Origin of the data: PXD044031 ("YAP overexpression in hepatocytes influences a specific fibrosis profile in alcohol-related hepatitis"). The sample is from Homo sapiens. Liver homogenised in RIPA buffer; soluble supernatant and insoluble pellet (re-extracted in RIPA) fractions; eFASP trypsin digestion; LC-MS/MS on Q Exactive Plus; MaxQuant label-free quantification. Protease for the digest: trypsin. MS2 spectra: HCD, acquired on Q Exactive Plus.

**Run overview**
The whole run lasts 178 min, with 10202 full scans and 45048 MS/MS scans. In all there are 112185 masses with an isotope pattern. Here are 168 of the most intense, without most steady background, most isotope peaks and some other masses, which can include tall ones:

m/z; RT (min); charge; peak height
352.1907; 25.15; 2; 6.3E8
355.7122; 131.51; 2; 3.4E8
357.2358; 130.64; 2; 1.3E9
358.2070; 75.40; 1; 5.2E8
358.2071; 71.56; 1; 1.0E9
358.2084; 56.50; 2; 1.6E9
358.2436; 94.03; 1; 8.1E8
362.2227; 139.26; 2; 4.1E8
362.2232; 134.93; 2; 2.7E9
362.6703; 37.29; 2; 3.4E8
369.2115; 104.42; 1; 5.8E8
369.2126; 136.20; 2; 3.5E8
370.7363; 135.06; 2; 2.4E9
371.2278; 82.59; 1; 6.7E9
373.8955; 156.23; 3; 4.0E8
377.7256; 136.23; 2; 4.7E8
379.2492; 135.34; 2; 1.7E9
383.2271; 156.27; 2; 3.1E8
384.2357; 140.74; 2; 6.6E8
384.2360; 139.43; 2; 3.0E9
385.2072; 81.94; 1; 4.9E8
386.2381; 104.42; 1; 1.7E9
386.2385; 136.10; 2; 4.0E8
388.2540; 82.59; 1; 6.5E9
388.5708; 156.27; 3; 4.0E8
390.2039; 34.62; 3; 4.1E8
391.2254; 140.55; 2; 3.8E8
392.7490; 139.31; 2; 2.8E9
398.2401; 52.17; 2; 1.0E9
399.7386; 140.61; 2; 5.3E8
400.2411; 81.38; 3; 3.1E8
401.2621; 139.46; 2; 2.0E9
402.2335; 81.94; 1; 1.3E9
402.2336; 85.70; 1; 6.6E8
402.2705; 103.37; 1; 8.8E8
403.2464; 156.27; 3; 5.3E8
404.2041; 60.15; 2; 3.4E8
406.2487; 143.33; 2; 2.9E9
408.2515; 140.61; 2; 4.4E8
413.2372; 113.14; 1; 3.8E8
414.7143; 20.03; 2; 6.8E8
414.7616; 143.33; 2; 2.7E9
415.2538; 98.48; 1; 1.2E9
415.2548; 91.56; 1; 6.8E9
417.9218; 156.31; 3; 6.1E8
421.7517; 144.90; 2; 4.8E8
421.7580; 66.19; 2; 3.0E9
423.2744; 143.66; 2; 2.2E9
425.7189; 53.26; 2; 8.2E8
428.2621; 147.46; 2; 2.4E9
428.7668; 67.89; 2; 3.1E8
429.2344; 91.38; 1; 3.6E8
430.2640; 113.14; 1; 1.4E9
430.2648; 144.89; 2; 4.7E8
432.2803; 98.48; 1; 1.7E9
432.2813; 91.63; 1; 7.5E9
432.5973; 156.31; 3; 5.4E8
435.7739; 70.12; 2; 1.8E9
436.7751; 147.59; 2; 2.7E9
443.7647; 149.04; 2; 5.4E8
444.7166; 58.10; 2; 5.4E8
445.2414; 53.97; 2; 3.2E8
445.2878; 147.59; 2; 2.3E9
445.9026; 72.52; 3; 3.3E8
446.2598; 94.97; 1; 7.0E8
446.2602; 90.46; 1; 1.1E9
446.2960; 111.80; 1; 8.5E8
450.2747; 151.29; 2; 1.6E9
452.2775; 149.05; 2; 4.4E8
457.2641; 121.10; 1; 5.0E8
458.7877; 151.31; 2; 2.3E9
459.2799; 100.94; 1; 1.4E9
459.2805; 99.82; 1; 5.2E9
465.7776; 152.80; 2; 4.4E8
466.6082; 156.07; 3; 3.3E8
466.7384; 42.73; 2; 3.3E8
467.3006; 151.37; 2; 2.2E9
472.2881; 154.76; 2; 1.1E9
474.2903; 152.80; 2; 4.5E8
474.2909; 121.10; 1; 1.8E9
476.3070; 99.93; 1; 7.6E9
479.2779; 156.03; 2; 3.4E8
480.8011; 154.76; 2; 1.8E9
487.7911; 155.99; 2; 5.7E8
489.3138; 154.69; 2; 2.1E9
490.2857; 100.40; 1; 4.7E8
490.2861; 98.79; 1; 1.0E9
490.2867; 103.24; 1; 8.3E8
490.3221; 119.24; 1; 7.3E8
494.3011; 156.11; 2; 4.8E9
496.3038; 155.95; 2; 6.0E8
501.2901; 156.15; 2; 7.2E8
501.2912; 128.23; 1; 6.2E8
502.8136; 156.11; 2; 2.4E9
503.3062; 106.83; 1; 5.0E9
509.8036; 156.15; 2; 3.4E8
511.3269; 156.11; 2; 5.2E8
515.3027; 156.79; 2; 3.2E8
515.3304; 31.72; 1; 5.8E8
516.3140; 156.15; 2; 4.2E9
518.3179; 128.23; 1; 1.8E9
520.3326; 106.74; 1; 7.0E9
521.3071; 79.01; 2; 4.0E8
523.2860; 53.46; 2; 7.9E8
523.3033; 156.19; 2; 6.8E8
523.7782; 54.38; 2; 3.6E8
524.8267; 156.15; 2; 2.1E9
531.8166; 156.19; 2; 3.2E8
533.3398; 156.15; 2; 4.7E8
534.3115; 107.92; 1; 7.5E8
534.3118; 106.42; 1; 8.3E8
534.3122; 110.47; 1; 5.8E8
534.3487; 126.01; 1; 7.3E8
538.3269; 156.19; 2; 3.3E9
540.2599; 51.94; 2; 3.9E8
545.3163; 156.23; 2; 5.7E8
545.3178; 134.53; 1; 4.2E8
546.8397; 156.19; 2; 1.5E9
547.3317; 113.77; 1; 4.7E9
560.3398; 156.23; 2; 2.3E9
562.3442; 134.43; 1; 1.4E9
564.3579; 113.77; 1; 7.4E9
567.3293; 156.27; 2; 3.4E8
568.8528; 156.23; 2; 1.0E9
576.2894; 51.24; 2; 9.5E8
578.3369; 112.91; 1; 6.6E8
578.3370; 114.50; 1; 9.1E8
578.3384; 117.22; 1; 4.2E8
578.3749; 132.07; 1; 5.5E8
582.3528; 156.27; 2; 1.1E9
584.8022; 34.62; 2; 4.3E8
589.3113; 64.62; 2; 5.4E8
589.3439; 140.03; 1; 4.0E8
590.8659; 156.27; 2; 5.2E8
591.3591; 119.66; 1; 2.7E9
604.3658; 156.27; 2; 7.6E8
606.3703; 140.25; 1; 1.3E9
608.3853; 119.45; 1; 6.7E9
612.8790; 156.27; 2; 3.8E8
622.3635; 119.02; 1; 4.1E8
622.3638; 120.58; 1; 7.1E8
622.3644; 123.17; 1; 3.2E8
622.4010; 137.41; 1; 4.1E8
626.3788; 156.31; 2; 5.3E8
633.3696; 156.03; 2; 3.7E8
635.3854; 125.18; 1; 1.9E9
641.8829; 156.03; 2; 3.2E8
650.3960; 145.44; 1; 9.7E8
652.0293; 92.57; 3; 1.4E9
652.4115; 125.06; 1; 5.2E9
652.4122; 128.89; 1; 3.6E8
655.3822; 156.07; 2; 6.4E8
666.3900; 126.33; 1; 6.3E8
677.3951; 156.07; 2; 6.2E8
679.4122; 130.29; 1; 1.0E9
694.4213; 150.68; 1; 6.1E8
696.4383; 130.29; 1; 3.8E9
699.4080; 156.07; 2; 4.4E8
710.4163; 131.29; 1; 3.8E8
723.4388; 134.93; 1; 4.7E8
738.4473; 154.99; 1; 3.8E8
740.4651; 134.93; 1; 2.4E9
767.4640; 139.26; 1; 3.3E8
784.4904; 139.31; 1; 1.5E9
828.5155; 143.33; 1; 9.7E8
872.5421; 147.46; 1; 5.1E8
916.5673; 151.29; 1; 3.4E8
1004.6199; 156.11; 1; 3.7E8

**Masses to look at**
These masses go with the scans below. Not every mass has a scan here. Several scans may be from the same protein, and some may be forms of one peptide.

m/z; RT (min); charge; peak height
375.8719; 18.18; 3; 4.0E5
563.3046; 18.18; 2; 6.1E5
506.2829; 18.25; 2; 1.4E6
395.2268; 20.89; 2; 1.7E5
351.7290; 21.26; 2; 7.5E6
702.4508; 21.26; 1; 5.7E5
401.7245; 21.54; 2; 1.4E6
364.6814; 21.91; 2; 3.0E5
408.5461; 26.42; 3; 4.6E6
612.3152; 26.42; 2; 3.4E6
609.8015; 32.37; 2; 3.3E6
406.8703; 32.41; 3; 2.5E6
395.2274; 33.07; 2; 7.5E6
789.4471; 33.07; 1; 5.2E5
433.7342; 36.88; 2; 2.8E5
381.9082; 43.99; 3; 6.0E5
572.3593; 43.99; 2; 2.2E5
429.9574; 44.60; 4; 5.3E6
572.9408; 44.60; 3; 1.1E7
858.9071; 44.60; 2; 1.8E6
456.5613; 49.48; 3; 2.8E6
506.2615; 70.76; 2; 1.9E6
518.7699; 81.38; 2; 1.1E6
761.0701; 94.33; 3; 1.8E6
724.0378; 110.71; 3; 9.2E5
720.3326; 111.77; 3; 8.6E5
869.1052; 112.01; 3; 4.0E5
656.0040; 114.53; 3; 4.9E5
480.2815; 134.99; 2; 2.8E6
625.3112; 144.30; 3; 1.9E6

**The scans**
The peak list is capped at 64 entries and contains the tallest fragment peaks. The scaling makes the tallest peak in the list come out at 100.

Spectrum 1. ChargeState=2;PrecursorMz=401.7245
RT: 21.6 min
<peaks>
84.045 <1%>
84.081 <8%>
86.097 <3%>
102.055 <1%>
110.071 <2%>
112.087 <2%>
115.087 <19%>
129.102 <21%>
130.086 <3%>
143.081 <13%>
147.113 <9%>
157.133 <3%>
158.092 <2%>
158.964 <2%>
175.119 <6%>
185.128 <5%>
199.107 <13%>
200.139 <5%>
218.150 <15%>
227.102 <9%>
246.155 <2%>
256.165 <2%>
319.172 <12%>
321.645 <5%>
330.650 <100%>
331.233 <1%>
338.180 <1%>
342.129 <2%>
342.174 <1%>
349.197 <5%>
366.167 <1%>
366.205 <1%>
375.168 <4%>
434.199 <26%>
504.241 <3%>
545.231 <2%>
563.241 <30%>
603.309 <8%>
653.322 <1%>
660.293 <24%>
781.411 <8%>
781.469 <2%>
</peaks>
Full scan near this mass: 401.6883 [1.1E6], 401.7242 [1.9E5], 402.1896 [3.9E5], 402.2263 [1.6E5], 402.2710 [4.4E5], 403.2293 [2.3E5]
Peak annotations:
84.045 imm(E-H2O)
84.081 imm(K-NH3)
102.055 imm(E)
112.087 imm(R-NH3)
158.092 y1-NH3
175.119 y1
200.139 b2
246.155 y2
366.205 y6++
504.241 y4
603.309 y5
Ranked matches: {"AKVEEAR": 0.80}
Likely co-fragmented peptide: AAPEDSGR, charge 2, m/z 401.69; its peaks: b2 143.081, y3 319.172, y4 434.199, y5 563.241, y6 660.293

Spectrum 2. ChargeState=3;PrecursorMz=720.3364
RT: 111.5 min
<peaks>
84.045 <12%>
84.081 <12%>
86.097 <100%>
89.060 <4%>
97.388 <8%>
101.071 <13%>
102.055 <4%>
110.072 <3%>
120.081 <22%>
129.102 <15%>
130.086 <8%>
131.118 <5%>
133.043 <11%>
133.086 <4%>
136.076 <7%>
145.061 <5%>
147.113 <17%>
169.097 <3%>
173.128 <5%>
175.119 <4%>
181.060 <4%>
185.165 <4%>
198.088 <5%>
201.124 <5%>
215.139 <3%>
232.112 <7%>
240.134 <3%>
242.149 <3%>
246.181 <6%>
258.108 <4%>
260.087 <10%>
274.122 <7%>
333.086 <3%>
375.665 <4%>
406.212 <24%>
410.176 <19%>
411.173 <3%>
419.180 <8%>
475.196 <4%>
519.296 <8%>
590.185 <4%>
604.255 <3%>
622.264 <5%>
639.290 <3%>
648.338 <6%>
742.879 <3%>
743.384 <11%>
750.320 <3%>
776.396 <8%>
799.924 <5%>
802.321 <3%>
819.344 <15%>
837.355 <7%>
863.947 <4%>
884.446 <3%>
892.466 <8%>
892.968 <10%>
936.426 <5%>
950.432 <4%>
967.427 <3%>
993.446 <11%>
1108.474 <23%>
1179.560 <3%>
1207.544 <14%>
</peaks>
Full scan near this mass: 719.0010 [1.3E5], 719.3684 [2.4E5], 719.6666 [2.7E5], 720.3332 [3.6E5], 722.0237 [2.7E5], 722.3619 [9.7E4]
Peak annotations:
86.097 imm(L/I)
133.043 imm(C(cam))
136.076 imm(Y)
175.119 y1
742.879 y13++
Ranked matches: {"SSPVC[Carbamidomethyl]GSGMTSLLM[Oxidation]NSVYPR": 0.45, "SSPVC[Carbamidomethyl]GSGM[Oxidation]TSLLMNSVYPR": 0.10, "ISSANDC[Carbamidomethyl]ISFMQAGC[Carbamidomethyl]ELKK": 0.05}
Protein: Peroxidasin homolog (PXDN, Q92626), if the peptide is right

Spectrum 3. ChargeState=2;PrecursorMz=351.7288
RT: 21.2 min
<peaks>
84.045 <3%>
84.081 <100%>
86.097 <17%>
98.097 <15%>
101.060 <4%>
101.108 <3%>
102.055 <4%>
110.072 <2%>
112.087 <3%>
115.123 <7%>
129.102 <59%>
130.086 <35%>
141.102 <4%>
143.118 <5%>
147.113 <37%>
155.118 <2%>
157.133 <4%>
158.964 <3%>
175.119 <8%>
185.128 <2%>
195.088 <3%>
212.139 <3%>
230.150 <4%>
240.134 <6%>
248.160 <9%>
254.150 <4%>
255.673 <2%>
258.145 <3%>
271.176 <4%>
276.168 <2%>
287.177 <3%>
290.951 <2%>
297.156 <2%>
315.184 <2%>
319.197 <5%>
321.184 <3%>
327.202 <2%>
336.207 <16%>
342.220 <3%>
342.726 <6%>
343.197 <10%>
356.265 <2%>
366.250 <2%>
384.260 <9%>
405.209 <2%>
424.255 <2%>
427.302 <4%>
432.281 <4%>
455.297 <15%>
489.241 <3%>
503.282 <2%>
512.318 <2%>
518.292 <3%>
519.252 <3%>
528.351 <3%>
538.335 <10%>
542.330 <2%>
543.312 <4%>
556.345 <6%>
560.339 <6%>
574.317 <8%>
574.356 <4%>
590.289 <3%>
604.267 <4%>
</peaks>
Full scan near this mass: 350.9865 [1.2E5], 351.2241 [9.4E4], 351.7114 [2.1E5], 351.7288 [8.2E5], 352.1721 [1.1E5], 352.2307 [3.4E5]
Peak annotations:
84.081 imm(K-NH3)
86.097 imm(L/I)
101.108 a1
129.102 y1-H2O
130.086 y1-NH3
147.113 y1
254.150 b3-NH3
271.176 b3
342.726 precursor-H2O++
432.281 y4
528.351 a6
538.335 b6-H2O
556.345 b6
574.356 y6
Ranked matches: {"KAATALK": 0.85}
Protein: Protein disulfide-isomerase A6 (PDIA6, Q15084)

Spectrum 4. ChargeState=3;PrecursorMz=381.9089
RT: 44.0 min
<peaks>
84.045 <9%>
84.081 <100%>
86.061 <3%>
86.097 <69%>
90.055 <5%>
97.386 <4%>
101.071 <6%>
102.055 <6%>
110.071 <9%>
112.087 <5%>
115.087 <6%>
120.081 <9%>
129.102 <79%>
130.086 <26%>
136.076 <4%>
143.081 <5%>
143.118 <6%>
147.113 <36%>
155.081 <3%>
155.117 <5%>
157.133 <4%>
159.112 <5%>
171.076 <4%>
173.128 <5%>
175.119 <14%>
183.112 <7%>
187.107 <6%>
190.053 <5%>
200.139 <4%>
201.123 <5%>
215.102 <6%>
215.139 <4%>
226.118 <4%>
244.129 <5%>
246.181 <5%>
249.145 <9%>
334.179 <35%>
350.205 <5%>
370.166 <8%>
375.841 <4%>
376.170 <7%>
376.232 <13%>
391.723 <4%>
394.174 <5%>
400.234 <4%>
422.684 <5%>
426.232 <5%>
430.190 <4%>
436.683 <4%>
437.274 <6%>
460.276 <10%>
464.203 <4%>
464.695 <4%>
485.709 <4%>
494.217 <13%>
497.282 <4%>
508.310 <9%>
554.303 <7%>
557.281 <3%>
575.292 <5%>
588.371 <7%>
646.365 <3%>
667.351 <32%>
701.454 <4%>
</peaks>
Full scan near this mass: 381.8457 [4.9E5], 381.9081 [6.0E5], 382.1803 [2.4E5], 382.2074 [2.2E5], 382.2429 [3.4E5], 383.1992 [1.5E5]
Peak annotations:
84.081 imm(K-NH3)
86.097 imm(L/I)
129.102 y1-H2O
130.086 y1-NH3
147.113 y1
173.128 y3++
183.112 b2-NH3
200.139 b2
226.118 internal AAT-H2O
244.129 internal AAT
246.181 y2
376.232 precursor-NH3+++
391.723 b8-NH3++
400.234 b8++
426.232 b5-NH3
437.274 y8++
460.276 y4
508.310 y10++
588.371 y5
701.454 y6
Ranked matches: {"KAATALKDVVK": 0.99}
Protein: Protein disulfide-isomerase A6 (PDIA6, Q15084)

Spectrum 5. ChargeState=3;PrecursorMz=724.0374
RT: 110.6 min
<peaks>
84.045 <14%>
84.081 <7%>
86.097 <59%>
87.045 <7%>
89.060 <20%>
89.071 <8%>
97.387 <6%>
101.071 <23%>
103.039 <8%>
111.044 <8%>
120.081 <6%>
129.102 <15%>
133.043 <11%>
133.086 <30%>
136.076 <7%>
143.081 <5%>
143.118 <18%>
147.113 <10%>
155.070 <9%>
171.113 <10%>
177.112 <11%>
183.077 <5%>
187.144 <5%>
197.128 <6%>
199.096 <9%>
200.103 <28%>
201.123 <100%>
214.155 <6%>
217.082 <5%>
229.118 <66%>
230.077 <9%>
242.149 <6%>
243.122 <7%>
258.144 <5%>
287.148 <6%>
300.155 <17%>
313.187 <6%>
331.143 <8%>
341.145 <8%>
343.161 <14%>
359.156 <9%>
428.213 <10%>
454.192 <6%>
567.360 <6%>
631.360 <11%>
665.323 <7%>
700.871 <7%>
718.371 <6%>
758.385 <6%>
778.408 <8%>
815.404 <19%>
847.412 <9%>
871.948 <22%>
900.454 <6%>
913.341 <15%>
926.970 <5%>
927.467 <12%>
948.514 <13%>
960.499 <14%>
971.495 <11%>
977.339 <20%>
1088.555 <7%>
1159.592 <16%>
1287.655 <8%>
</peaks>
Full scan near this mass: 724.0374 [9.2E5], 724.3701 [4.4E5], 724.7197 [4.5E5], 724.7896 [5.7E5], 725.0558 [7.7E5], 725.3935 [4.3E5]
Peak annotations:
84.045 imm(E-H2O)
84.081 imm(K-NH3)
86.097 imm(L/I)
101.071 imm(Q)
129.102 y1-H2O
147.113 y1
200.103 internal AQ
201.123 a2
214.155 internal QI-CO
229.118 b2
230.077 internal ND
242.149 internal QI
258.144 y2-H2O
300.155 b3
313.187 internal LAQ
343.161 internal IND
428.213 b4
700.871 y12++
718.371 y6
758.385 y13++
815.404 y14++
847.412 y7
871.948 y15++
926.970 y16-H2O++
927.467 y16-NH3++
960.499 y8
971.495 y17++
1088.555 y9
1159.592 y10
1287.655 y11
Ranked matches: {"DLAQINDLQAQLEEANKEK": 0.99}
Protein: Unconventional myosin-XVIIIa (MYO18A, Q92614)
Likely co-fragmented peptide: AVC[Carbamidomethyl]VLKGDGPVQGIINFEQK, charge 3, m/z 724.72; its peaks: b2 171.113, b3 331.143, y5 665.323, y6 778.408, b9 900.454, y8 948.514

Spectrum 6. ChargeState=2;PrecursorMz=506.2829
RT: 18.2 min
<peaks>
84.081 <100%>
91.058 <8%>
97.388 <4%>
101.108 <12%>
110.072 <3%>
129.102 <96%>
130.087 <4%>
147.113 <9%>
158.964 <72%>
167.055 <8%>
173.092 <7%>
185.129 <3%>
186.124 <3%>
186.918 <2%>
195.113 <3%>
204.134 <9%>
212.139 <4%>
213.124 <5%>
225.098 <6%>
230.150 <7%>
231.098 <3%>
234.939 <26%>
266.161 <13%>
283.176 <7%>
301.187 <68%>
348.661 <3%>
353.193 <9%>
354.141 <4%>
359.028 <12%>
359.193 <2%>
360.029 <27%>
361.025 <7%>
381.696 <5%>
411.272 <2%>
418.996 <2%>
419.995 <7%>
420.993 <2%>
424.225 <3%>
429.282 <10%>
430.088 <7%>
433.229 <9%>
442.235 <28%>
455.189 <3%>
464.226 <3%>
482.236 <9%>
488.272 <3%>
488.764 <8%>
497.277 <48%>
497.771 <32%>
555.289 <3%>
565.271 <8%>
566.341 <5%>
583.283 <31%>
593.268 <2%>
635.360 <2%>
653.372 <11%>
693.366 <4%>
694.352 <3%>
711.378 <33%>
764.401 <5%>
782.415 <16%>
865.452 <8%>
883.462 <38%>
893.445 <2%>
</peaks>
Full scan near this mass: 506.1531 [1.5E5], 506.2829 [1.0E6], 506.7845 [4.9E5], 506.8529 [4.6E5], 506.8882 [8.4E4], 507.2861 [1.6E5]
Peak annotations:
84.081 imm(K-NH3)
101.108 a1
110.072 imm(H)
129.102 y1-H2O
130.087 y1-NH3
147.113 y1
186.124 y2-H2O
204.134 y2
212.139 b2-H2O
213.124 b2-NH3
225.098 internal SH
230.150 b2
231.098 internal TE
266.161 internal HK
283.176 y3-H2O
301.187 y3
353.193 internal SHK
354.141 internal ESH
359.193 b3
411.272 y4-H2O
424.225 b8-H2O++
429.282 y4
433.229 b8++
442.235 y8++
455.189 internal TESH
482.236 internal ESHK
497.277 precursor-H2O++
497.771 precursor-NH3++
555.289 a5
565.271 b5-H2O
566.341 y5
583.283 b5
635.360 y6-H2O
653.372 y6
693.366 b6-H2O
694.352 b6-NH3
711.378 b6
764.401 y7-H2O
782.415 y7
865.452 b8
883.462 y8
Ranked matches: {"KTESHKPGK": 0.99}
Protein: Histone H2A type 2-B (H2AC21, Q8IUE6)

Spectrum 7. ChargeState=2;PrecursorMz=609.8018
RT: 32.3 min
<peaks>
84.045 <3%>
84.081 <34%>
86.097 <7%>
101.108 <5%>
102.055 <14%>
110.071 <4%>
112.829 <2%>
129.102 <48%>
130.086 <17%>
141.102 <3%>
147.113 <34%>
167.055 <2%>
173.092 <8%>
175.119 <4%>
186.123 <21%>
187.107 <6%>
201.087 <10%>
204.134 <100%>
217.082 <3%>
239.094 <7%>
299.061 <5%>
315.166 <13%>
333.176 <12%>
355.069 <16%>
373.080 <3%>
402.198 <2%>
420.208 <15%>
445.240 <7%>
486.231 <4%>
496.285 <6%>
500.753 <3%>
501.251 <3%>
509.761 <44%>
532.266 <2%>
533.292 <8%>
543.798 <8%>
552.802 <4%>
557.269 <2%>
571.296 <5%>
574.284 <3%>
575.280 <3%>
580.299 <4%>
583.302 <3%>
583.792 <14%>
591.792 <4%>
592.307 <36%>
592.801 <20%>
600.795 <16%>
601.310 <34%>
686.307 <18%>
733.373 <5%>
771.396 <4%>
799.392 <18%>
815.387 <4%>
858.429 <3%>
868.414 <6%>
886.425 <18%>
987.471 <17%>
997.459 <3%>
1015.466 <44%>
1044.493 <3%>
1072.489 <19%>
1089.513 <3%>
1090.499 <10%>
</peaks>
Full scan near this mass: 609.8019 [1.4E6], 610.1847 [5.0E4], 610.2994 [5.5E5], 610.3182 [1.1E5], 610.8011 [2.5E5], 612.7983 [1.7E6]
Peak annotations:
84.045 imm(E-H2O)
84.081 imm(K-NH3)
86.097 imm(L/I)
101.108 imm(K)
102.055 imm(E)
129.102 y1-H2O
130.086 y1-NH3
147.113 y1
173.092 a2
186.123 y2-H2O
187.107 y2-NH3
201.087 b2
204.134 y2
217.082 internal SE
315.166 y3-H2O
333.176 y3
402.198 y4-H2O
420.208 y4
445.240 y8++
486.231 b4
500.753 y9-H2O++
501.251 y9-NH3++
509.761 y9++
533.292 y5
557.269 b5
574.284 y10++
600.795 precursor-H2O++
686.307 b6
733.373 y7
771.396 a7
799.392 b7
858.429 a8
868.414 b8-H2O
886.425 b8
987.471 a9
997.459 b9-H2O
1015.466 b9
1044.493 a10
1072.489 b10
Ranked matches: {"AEERAELSEGK": 0.99}
Protein: Tropomyosin alpha-1 chain (TPM1, P09493)

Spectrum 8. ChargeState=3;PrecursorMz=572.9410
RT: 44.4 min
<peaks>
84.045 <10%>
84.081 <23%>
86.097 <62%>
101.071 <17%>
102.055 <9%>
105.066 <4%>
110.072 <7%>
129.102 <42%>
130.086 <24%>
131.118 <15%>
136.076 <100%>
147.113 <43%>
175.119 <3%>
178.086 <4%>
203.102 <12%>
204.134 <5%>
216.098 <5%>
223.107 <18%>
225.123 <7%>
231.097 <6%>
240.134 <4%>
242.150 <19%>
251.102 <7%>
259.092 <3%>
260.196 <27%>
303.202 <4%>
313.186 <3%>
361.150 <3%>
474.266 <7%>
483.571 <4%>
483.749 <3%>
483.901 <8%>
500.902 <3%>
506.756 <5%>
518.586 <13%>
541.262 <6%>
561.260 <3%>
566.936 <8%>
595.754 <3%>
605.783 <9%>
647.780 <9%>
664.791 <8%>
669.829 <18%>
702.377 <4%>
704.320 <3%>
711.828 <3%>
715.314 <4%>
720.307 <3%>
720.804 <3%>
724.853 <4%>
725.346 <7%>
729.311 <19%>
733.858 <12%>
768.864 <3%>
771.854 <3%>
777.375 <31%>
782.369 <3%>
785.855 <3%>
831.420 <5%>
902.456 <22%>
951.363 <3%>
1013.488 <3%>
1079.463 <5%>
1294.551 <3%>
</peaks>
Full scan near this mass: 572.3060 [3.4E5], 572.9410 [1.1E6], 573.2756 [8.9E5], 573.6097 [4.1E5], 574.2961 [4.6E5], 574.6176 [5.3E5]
Peak annotations:
84.045 imm(E-H2O)
84.081 imm(K-NH3)
86.097 imm(L/I)
101.071 imm(Q)
102.055 imm(E)
129.102 y1-H2O
130.086 y1-NH3
136.076 imm(Y)
147.113 y1
216.098 internal SQ
223.107 a2
231.097 internal EE-CO
251.102 b2
259.092 internal EE
260.196 y2
361.150 b3-H2O
483.749 y7++
518.586 y12+++
541.262 y8++
566.936 precursor-H2O+++
605.783 y9++
664.791 b10++
669.829 y10++
720.307 b11-H2O++
720.804 b11-NH3++
724.853 y11-H2O++
725.346 y11-NH3++
729.311 b11++
733.858 y11++
768.864 y12-NH3++
777.375 y12++
785.855 b12++
Ranked matches: {"YSQKEDRYEEEIK": 0.99}
Protein: Tropomyosin alpha-1 chain (TPM1, P09493)

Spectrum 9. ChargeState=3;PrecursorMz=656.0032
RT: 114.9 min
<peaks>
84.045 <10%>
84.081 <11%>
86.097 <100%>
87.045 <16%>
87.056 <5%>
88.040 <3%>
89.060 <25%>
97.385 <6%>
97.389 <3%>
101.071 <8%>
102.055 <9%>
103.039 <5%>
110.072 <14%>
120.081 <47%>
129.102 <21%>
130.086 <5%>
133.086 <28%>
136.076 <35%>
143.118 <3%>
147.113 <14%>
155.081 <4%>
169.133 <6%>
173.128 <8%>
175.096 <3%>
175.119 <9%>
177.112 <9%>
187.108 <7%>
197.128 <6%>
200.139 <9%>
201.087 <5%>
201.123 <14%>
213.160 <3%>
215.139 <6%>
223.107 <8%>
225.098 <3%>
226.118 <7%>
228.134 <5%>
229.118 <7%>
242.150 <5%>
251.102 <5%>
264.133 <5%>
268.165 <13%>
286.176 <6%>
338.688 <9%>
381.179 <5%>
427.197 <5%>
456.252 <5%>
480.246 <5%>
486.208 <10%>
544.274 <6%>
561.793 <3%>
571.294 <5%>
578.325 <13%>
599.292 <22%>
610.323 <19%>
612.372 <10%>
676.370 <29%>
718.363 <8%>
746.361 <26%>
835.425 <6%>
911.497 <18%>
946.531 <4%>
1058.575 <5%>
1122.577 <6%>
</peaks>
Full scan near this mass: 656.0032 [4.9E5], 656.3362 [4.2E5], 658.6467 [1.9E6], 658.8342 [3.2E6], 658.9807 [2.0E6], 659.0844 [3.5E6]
Peak annotations:
84.081 imm(K-NH3)
86.097 imm(L/I)
110.072 imm(H)
120.081 imm(F)
129.102 y1-H2O
130.086 y1-NH3
136.076 imm(Y)
147.113 y1
169.133 internal VP-CO
197.128 internal VP
223.107 internal SY-CO
225.098 b2
251.102 internal SY
338.688 y6++
381.179 y3
480.246 y4
486.208 b5
544.274 internal PPSYV
561.793 y10++
571.294 a6
578.325 y11-CH4SO++
599.292 b6
610.323 y11++
612.372 y6-CH4SO
676.370 y6
718.363 a7
746.361 b7
1122.577 y10
Ranked matches: {"HSGGFIFPPSYVPVVM[Oxidation]SK via the M+1 peak": 0.99}
Protein: UDP-glucuronosyltransferase 2B10 (UGT2B10, P36537)

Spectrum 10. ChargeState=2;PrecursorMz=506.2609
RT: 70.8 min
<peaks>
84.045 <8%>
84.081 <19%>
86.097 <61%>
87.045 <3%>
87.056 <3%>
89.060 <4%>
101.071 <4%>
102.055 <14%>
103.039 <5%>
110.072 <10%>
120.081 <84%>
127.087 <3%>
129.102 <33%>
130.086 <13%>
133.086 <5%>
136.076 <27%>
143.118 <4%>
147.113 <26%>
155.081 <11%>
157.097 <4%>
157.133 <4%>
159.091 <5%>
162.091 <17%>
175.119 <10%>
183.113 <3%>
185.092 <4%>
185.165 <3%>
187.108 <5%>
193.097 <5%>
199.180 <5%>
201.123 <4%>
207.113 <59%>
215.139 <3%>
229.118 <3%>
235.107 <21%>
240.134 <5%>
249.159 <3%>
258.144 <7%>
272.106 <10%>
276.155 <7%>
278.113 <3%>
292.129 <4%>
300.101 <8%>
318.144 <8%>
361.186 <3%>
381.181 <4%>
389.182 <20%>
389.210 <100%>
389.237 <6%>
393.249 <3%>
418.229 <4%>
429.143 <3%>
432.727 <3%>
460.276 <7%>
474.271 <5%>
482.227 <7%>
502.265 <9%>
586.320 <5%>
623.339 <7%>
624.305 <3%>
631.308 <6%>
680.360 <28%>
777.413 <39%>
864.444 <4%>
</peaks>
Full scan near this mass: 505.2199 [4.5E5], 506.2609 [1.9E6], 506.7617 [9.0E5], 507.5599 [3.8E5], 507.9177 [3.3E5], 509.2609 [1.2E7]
Peak annotations:
84.045 imm(E-H2O)
84.081 imm(K-NH3)
86.097 imm(L/I)
102.055 imm(E)
120.081 imm(F)
127.087 internal PG-CO
129.102 y1-H2O
130.086 y1-NH3
136.076 imm(Y)
147.113 y1
155.081 internal PG
157.097 internal SP-CO
185.092 internal SP
207.113 a2
235.107 b2
258.144 y2-H2O
276.155 y2
292.129 internal GYA
318.144 internal PGY
361.186 a4
389.182 b4
389.210 y7++
389.237 y3
432.727 y8++
460.276 y4
502.265 internal PGYAI
623.339 y5
631.308 internal PGYAIE
680.360 y6
777.413 y7
864.444 y8
Ranked matches: {"FSPGYAIEK": 0.99}
Protein: UDP-glucuronosyltransferase 2B4 (UGT2B4, P06133)

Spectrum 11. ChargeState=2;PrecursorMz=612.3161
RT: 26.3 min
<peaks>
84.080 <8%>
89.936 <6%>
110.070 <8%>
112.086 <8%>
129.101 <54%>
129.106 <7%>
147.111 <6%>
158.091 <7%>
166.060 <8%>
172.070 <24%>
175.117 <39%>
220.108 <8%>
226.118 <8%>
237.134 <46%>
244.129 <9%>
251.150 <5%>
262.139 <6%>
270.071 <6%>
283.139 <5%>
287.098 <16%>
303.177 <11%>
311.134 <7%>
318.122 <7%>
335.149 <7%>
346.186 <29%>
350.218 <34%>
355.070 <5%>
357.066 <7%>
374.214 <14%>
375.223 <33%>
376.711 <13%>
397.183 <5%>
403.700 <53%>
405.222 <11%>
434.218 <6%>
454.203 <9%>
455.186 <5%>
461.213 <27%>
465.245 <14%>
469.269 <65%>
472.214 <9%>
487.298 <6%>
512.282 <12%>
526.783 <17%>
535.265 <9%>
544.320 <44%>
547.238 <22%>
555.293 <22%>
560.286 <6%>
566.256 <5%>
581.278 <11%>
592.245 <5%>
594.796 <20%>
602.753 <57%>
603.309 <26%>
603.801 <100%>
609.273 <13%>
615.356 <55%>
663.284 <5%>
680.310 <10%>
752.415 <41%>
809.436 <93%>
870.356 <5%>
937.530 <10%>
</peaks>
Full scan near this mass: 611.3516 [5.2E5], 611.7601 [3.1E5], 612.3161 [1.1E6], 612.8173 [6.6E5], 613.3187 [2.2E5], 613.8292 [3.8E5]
Peak annotations:
84.080 imm(K-NH3)
110.070 imm(H)
112.086 imm(R-NH3)
158.091 y1-NH3
172.070 b2
175.117 y1
244.129 internal DK
270.071 b3-NH3
287.098 b3
303.177 y3
374.214 y4
376.711 y8++
397.183 b4-H2O
405.222 y9++
454.203 b5-H2O
455.186 b5-NH3
469.269 y10++
472.214 b5
487.298 y5
526.783 y11++
544.320 y6
555.293 y12++
581.278 a6
592.245 b6-NH3
603.309 precursor-H2O++
603.801 precursor-NH3++
609.273 b6
615.356 y7
663.284 b7-NH3
680.310 b7
752.415 y8
809.436 y9
937.530 y10
Ranked matches: {"NGDKGHAGLAGAR": 0.99}
Protein: Collagen alpha-2(I) chain (COL1A2, P08123)

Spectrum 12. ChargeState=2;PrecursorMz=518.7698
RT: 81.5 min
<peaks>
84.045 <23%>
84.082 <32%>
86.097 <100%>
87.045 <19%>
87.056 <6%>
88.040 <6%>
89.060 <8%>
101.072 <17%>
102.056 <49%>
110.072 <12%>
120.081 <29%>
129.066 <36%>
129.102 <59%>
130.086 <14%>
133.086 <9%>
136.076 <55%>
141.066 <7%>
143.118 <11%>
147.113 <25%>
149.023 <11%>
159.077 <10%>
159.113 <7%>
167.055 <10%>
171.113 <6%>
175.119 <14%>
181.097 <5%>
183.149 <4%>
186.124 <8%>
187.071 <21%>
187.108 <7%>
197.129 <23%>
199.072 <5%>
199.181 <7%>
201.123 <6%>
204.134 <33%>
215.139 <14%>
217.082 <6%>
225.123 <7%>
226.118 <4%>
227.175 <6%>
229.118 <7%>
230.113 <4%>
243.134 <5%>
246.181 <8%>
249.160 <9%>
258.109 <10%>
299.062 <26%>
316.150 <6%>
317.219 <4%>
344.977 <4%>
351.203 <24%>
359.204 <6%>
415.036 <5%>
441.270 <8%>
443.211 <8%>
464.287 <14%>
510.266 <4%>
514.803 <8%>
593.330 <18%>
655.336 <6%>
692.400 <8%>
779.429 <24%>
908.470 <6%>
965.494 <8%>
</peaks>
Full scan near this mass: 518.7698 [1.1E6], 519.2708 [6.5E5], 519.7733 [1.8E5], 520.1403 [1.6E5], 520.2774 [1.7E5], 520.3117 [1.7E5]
Peak annotations:
84.045 imm(E-H2O)
84.082 imm(K-NH3)
86.097 imm(L/I)
101.072 a2
102.056 imm(E)
120.081 imm(F)
129.066 b2
129.102 y1-H2O
130.086 y1-NH3
147.113 y1
186.124 y2-H2O
187.108 y2-NH3
204.134 y2
230.113 a3
258.109 b3
316.150 internal ESV
351.203 y3
464.287 y4
593.330 y5
692.400 y6
779.429 y7
908.470 y8
965.494 y9
Ranked matches: {"AGESVELFGK": 0.99}
Protein: Myosin light chain kinase, smooth muscle (MYLK, Q15746)

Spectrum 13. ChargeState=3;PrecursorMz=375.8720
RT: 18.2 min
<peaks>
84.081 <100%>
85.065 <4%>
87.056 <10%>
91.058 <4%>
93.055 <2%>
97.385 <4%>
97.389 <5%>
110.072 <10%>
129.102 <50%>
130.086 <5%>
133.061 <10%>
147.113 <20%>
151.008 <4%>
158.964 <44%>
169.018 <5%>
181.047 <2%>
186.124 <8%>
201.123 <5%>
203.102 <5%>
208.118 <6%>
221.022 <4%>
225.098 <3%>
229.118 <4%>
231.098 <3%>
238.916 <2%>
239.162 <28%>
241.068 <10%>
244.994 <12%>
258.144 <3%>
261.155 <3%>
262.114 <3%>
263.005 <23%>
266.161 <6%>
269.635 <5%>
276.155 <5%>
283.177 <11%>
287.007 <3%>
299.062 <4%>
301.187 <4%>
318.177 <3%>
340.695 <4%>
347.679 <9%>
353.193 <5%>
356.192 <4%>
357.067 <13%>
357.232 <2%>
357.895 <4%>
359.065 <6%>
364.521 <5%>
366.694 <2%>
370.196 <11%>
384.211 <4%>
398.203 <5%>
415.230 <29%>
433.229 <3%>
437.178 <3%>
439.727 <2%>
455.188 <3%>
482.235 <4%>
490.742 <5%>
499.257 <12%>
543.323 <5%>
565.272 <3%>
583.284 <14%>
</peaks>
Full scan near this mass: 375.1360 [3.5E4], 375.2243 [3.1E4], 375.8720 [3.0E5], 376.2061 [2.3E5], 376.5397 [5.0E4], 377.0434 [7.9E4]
Peak annotations:
84.081 imm(K-NH3)
87.056 imm(N)
110.072 imm(H)
129.102 y1-H2O
130.086 y1-NH3
147.113 y1
203.102 a2
231.098 b2
261.155 y2
370.196 precursor-NH3+++
433.229 b8++
437.178 b4-H2O
455.188 b4
543.323 y5
565.272 b5-H2O
583.284 b5
Ranked matches: {"TESHKPGKNK": 0.90}
Protein: Histone H2A type 2-B (H2AC21, Q8IUE6)

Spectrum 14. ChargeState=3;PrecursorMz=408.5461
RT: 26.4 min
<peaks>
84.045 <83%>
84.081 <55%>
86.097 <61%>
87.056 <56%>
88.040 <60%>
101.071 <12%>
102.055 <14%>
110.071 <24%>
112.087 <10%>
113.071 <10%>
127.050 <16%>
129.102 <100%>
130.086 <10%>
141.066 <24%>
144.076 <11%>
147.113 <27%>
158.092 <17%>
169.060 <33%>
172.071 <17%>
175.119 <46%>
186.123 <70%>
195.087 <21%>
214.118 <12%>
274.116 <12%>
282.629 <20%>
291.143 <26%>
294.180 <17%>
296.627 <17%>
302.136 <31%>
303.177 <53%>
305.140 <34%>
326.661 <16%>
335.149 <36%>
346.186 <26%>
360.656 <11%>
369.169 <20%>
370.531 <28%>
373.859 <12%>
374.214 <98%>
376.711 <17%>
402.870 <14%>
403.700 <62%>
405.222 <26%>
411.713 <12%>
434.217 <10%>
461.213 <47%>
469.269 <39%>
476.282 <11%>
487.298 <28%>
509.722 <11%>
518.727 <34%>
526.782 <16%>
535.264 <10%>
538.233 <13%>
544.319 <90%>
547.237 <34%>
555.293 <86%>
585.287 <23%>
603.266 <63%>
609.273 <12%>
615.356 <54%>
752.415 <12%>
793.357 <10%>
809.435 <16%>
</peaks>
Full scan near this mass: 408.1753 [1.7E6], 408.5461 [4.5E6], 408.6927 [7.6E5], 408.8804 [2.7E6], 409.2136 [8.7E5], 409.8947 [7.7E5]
The same neutral mass as scan 11, at another charge and at about the same time. Recurring here: that scan's y7, y8, y8++, y9, y9++, y10++, y11++ and y12++.
Peak annotations:
84.081 imm(K-NH3)
86.097 imm(L/I)
87.056 a1
88.040 imm(D)
110.071 imm(H)
112.087 imm(R-NH3)
144.076 a2
158.092 y1-NH3
172.071 b2
175.119 y1
186.123 internal KG
195.087 internal GH
296.627 b6-NH3++
303.177 y3
305.140 b6++
360.656 b8-NH3++
369.169 b8++
370.531 y12+++
374.214 y4
376.711 y8++
402.870 precursor-NH3+++
405.222 y9++
469.269 y10++
487.298 y5
526.782 y11++
544.319 y6
555.293 y12++
609.273 b6
615.356 y7
752.415 y8
809.435 y9
Ranked matches: {"NGDKGHAGLAGAR": 0.99}
Protein: Collagen alpha-2(I) chain (COL1A2, P08123)

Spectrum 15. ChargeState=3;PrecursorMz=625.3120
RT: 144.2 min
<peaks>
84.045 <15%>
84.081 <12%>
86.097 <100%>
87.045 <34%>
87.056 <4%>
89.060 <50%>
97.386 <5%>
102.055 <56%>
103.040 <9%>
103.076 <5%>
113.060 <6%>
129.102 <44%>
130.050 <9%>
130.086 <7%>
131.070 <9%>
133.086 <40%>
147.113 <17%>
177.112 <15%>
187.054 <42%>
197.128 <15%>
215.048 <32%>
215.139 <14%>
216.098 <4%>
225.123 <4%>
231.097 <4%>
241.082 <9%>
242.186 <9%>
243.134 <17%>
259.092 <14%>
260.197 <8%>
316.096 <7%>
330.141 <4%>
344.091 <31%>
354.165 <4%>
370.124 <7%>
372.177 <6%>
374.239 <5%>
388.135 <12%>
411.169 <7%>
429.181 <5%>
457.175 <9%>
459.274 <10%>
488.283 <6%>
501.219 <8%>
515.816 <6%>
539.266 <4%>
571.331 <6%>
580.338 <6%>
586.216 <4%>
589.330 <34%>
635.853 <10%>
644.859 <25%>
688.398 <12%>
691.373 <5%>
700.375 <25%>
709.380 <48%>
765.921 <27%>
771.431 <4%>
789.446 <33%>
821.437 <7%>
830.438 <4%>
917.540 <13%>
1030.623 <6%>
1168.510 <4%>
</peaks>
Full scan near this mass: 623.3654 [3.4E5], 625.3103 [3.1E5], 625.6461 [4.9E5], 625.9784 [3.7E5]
Peak annotations:
84.045 imm(E-H2O)
84.081 imm(K-NH3)
86.097 imm(L/I)
87.056 imm(N)
102.055 imm(E)
129.102 y1-H2O
130.086 y1-NH3
147.113 y1
187.054 a2
215.048 b2
215.139 internal EL-CO
216.098 internal TN
225.123 internal EL-H2O
231.097 internal EE-CO
241.082 internal EE-H2O
242.186 y2-H2O
243.134 internal EL
259.092 internal EE
260.197 y2
316.096 a3
330.141 internal TNN
344.091 b3
354.165 internal ELE-H2O
370.124 internal EEE-H2O
372.177 internal ELE
374.239 y3
388.135 internal EEE
429.181 a4
457.175 b4
459.274 y8++
488.283 y4
501.219 internal ELEE
515.816 y9++
580.338 y10++
586.216 b5
589.330 y5
635.853 y11-H2O++
644.859 y11++
688.398 y6
700.375 y12-H2O++
709.380 y12++
765.921 y13++
771.431 y7-H2O
789.446 y7
821.437 y14-H2O++
830.438 y14++
917.540 y8
1030.623 y9
1168.510 b10-H2O
Ranked matches: {"C[Pyro-carbamidomethyl]AELEEELKTVTNNLK": 0.75}
Protein: Tropomyosin alpha-1 chain (TPM1, P09493), if the peptide is right

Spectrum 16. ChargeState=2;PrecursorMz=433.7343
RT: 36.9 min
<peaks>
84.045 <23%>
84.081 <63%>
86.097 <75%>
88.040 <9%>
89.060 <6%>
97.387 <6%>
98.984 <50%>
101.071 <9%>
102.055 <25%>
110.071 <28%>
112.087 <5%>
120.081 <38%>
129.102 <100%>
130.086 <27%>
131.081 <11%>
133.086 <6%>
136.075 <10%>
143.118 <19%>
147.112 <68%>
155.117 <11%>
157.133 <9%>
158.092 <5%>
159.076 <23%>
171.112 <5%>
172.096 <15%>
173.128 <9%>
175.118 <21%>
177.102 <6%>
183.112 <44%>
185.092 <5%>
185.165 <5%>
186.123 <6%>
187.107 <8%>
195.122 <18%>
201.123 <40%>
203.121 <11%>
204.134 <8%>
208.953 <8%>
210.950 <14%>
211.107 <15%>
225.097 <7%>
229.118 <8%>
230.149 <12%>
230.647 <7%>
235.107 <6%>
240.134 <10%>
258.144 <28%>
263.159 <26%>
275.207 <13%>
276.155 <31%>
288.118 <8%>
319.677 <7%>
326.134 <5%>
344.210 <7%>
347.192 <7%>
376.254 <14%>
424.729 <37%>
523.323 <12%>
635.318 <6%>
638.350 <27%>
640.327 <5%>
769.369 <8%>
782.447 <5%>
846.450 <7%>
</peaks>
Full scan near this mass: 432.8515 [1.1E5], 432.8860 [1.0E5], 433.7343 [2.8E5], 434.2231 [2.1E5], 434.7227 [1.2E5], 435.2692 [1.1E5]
Peak annotations:
84.045 imm(E-H2O)
84.081 imm(K-NH3)
88.040 imm(D)
102.055 a1
120.081 imm(F)
129.102 y1-H2O
130.086 y1-NH3
147.112 y1
201.123 a2
211.107 b2-H2O
229.118 b2
275.207 y2
319.677 y5++
326.134 b3-H2O
376.254 y3
424.729 precursor-H2O++
523.323 y4
638.350 y5
Ranked matches: {"EVDFTKK": 0.98}
Protein: Unconventional myosin-XVIIIa (MYO18A, Q92614)

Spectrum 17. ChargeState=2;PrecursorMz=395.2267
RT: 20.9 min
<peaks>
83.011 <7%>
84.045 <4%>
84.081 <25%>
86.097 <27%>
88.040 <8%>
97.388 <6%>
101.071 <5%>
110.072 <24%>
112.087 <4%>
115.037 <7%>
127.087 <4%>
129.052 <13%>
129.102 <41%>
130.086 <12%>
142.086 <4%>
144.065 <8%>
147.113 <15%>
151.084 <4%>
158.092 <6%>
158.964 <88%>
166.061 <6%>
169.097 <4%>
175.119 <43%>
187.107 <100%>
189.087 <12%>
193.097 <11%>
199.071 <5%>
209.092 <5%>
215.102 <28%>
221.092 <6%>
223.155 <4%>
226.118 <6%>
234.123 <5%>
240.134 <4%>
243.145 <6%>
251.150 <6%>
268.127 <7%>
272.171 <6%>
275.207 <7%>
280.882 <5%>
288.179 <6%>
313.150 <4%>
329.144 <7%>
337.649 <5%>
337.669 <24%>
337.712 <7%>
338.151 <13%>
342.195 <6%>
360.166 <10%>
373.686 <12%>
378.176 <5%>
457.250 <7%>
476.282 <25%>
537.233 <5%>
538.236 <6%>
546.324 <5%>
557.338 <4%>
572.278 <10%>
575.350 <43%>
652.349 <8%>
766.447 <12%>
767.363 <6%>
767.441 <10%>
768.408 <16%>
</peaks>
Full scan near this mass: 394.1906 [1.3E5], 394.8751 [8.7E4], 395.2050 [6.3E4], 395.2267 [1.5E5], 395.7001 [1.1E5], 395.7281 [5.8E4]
Peak annotations:
84.081 imm(K-NH3)
88.040 a1
129.102 y1-H2O
130.086 y1-NH3
147.113 y1
187.107 a2
215.102 b2
275.207 y2
288.179 y5++
337.712 y6++
476.282 y4
557.338 y5-H2O
575.350 y5
Ranked matches: {"DVVSNKK": 0.95}
Protein: UDP-glucuronosyltransferase 2B10 (UGT2B10, P36537) (or a close relative)

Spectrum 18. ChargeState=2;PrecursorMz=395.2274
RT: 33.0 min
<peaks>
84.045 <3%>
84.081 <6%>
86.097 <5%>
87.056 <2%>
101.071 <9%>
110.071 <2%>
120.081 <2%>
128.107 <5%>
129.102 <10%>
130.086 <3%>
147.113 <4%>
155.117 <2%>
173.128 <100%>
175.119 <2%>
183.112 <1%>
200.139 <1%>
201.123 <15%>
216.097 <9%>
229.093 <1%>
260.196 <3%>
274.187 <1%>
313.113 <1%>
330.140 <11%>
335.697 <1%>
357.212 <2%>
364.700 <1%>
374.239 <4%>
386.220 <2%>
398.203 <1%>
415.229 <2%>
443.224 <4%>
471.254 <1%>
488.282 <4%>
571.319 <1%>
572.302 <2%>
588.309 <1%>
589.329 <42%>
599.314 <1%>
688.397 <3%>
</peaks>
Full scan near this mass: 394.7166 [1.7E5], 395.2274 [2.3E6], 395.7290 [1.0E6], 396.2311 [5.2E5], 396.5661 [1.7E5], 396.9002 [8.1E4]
Peak annotations:
84.081 imm(K-NH3)
86.097 imm(L/I)
87.056 imm(N)
129.102 y1-H2O
130.086 y1-NH3
147.113 y1
173.128 a2
183.112 b2-H2O
201.123 b2
216.097 internal TN
229.093 internal NN
260.196 y2
330.140 internal TNN
335.697 y6-H2O++
357.212 y3-NH3
374.239 y3
386.220 precursor-H2O++
398.203 b4-H2O
443.224 internal TNNL
471.254 y4-NH3
488.282 y4
571.319 y5-H2O
572.302 y5-NH3
589.329 y5
688.397 y6
Ranked matches: {"TVTNNLK": 0.99}
Protein: Tropomyosin alpha-1 chain (TPM1, P09493)

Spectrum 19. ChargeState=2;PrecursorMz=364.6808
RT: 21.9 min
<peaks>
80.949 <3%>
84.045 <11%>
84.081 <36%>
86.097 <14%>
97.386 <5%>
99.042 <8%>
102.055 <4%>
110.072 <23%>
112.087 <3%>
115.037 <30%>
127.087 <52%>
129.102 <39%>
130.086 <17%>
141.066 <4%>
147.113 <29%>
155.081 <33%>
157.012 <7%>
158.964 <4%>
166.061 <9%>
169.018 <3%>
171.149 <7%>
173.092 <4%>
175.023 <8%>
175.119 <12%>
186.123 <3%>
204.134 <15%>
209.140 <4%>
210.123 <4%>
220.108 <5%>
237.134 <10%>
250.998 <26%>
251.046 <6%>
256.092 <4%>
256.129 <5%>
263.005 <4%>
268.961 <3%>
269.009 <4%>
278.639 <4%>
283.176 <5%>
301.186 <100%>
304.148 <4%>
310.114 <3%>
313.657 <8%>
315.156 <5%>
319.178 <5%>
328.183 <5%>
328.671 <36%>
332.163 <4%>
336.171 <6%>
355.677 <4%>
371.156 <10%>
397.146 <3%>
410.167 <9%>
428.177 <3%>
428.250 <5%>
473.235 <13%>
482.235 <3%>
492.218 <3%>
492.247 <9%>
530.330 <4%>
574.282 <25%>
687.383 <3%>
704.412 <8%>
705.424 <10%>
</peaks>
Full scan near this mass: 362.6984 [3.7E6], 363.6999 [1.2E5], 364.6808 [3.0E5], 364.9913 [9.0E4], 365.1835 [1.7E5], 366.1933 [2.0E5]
Peak annotations:
84.081 imm(K-NH3)
127.087 a2
129.102 y1-H2O
130.086 y1-NH3
147.113 y1
155.081 b2
186.123 y2-H2O
204.134 y2
256.129 b3
278.639 y6-H2O++
283.176 y3-H2O
301.186 y3
336.171 y7++
355.677 precursor-H2O++
371.156 internal PTGD
410.167 b5-H2O
428.177 b5
473.235 y5
574.282 y6
Ranked matches: {"GPTGDPGK": 0.99}
Protein: Collagen alpha-2(I) chain (COL1A2, P08123)

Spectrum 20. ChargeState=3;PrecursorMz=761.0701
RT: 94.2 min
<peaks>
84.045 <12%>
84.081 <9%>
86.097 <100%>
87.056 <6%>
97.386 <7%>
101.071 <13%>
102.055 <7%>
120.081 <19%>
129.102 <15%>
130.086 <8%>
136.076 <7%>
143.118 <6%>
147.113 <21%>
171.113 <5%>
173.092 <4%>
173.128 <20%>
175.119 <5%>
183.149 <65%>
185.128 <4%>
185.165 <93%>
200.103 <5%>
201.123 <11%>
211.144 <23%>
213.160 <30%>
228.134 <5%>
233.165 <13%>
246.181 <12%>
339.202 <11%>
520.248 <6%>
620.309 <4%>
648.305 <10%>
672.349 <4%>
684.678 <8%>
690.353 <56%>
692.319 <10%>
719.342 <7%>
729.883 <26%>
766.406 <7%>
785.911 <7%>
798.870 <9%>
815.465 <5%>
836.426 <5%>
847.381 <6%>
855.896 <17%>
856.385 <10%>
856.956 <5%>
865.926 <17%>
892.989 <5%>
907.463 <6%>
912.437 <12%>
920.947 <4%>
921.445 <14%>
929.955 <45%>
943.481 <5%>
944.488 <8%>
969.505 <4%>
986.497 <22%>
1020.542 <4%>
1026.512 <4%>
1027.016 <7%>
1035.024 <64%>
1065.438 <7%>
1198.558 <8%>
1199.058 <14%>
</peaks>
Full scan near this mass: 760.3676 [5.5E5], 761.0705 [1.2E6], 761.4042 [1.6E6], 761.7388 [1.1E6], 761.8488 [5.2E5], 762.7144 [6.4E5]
Peak annotations:
84.045 imm(E-H2O)
84.081 imm(K-NH3)
86.097 imm(L/I)
87.056 imm(N)
101.071 imm(Q)
102.055 imm(E)
129.102 y1-H2O
130.086 y1-NH3
147.113 y1
183.149 internal IP-CO
185.165 a2
211.144 internal IP
213.160 b2
228.134 internal NI
246.181 y2
339.202 internal PIQ
672.349 y11++
690.353 y17+++
785.911 y13++
815.465 y7
865.926 y14++
920.947 y15-H2O++
921.445 y15-NH3++
929.955 y15++
986.497 y16++
1026.512 y17-NH3++
1027.016 y17-NH3++ iso1
1035.024 y17++
Ranked matches: {"VIPIQC[Carbamidomethyl]NIRNEEEVNNLVK": 0.99}
Protein: Peroxisomal trans-2-enoyl-CoA reductase (PECR, Q9BY49)

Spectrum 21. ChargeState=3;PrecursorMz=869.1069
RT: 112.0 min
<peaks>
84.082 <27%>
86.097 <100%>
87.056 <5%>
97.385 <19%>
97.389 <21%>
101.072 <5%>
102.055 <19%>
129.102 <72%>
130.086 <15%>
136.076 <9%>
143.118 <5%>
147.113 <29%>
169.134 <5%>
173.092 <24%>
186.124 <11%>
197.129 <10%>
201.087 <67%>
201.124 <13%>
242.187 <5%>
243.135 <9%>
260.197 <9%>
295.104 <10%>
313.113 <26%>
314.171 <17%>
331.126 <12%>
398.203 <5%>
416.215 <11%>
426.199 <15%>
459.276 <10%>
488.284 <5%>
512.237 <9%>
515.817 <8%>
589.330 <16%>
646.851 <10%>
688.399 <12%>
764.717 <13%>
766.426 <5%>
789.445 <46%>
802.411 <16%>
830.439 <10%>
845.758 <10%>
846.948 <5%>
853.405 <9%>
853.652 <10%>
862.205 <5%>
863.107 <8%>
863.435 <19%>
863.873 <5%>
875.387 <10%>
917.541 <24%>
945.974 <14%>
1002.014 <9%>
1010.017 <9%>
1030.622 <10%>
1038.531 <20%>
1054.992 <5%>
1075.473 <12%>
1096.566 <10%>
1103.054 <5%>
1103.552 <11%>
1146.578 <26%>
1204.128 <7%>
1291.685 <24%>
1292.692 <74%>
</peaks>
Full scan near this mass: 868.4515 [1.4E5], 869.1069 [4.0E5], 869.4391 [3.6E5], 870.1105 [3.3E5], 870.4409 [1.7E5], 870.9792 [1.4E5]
Relative to scan 18, the neutral mass is about 1815.86 Da heavier. Recurring here: that scan's y1, y2, y4, y5 and y6.
Peak annotations:
84.082 imm(K-NH3)
86.097 imm(L/I)
87.056 imm(N)
102.055 imm(E)
129.102 y1-H2O
130.086 y1-NH3
147.113 y1
173.092 a2
186.124 internal GK
201.087 b2
201.124 internal LS
242.187 y2-H2O
243.135 internal EL
260.197 y2
314.171 b3
416.215 internal TVTN
459.276 y8++
488.284 y4
512.237 b5-H2O
515.817 y9++
589.330 y5
688.399 y6
764.717 y20+++
789.445 y7
802.411 y21+++
830.439 y14++
863.107 precursor-H2O+++
863.435 precursor-NH3+++
875.387 b8
917.541 y8
945.974 y16++
1010.017 y17++
1030.622 y9
1038.531 y18++
1075.473 b10
1103.054 y19++
1103.552 y19++ iso1
1146.578 y20++
Ranked matches: {"AELSEGKC[Carbamidomethyl]AELEEELKTVTNNLK": 0.99}
Protein: Tropomyosin alpha-1 chain (TPM1, P09493)

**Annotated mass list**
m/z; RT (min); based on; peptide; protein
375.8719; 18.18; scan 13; TESHKPGKNK; H2AC21
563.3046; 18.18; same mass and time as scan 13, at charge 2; TESHKPGKNK; H2AC21
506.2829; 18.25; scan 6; KTESHKPGK; H2AC21
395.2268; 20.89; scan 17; DVVSNKK; UGT2B10 (or a close relative)
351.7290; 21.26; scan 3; KAATALK; PDIA6
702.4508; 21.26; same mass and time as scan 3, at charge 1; KAATALK; PDIA6
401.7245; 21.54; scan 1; AKVEEAR (uncertain); -
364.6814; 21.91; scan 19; GPTGDPGK; COL1A2
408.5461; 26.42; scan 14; NGDKGHAGLAGAR; COL1A2
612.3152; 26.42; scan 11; NGDKGHAGLAGAR; COL1A2
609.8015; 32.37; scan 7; AEERAELSEGK; TPM1
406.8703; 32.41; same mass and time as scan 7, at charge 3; AEERAELSEGK; TPM1
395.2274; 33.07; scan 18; TVTNNLK; TPM1
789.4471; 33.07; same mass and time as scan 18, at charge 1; TVTNNLK; TPM1
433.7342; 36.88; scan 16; EVDFTKK; MYO18A
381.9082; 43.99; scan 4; KAATALKDVVK; PDIA6
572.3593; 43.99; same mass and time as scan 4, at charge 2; KAATALKDVVK; PDIA6
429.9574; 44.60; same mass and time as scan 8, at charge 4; YSQKEDRYEEEIK; TPM1
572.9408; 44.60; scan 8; YSQKEDRYEEEIK; TPM1
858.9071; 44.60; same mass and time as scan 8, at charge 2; YSQKEDRYEEEIK; TPM1
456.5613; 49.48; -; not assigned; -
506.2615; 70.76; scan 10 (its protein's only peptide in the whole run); FSPGYAIEK; UGT2B4 (rests on one peptide)
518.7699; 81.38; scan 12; AGESVELFGK; MYLK
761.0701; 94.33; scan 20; VIPIQC[Carbamidomethyl]NIRNEEEVNNLVK; PECR
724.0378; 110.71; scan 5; DLAQINDLQAQLEEANKEK; MYO18A
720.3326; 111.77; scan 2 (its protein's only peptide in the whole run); SSPVC[Carbamidomethyl]GSGMTSLLM[Oxidation]NSVYPR (only a guess); PXDN, if the peptide is right (rests on one peptide)
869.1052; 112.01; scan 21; AELSEGKC[Carbamidomethyl]AELEEELKTVTNNLK; TPM1
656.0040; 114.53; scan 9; HSGGFIFPPSYVPVVM[Oxidation]SK via the M+1 peak; UGT2B10
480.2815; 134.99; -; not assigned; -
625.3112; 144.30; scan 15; C[Pyro-carbamidomethyl]AELEEELKTVTNNLK (uncertain); TPM1, if the peptide is right

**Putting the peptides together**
- Scans 3 and 4: 2 peptides of Protein disulfide-isomerase A6 (PDIA6, Q15084). These scans cover residues 67-77 of its 440 residues.
- Scans 5 and 16: 2 peptides of Unconventional myosin-XVIIIa (MYO18A, Q92614). These scans cover residues 1381-1387 and 1772-1790 of its 2054 residues.
- Scans 6 and 13: 2 peptides of Histone H2A type 2-B (H2AC21, Q8IUE6). These scans cover residues 120-130 of its 130 residues.
- Scans 7, 8, 18 and 21: 4 peptides of Tropomyosin alpha-1 chain (TPM1, P09493). These scans cover residues 179-205 and 214-226 of its 284 residues. Scan 15 may belong here too.
- Scans 9 and 17: 2 peptides of UDP-glucuronosyltransferase 2B10 (UGT2B10, P36537). These scans cover residues 128-134 and 182-199 of its 528 residues. 1 of the peptides could also come from a close relative.
- Scans 11, 14 and 19: 2 peptides of Collagen alpha-2(I) chain (COL1A2, P08123). These scans cover residues 499-519 of its 1366 residues.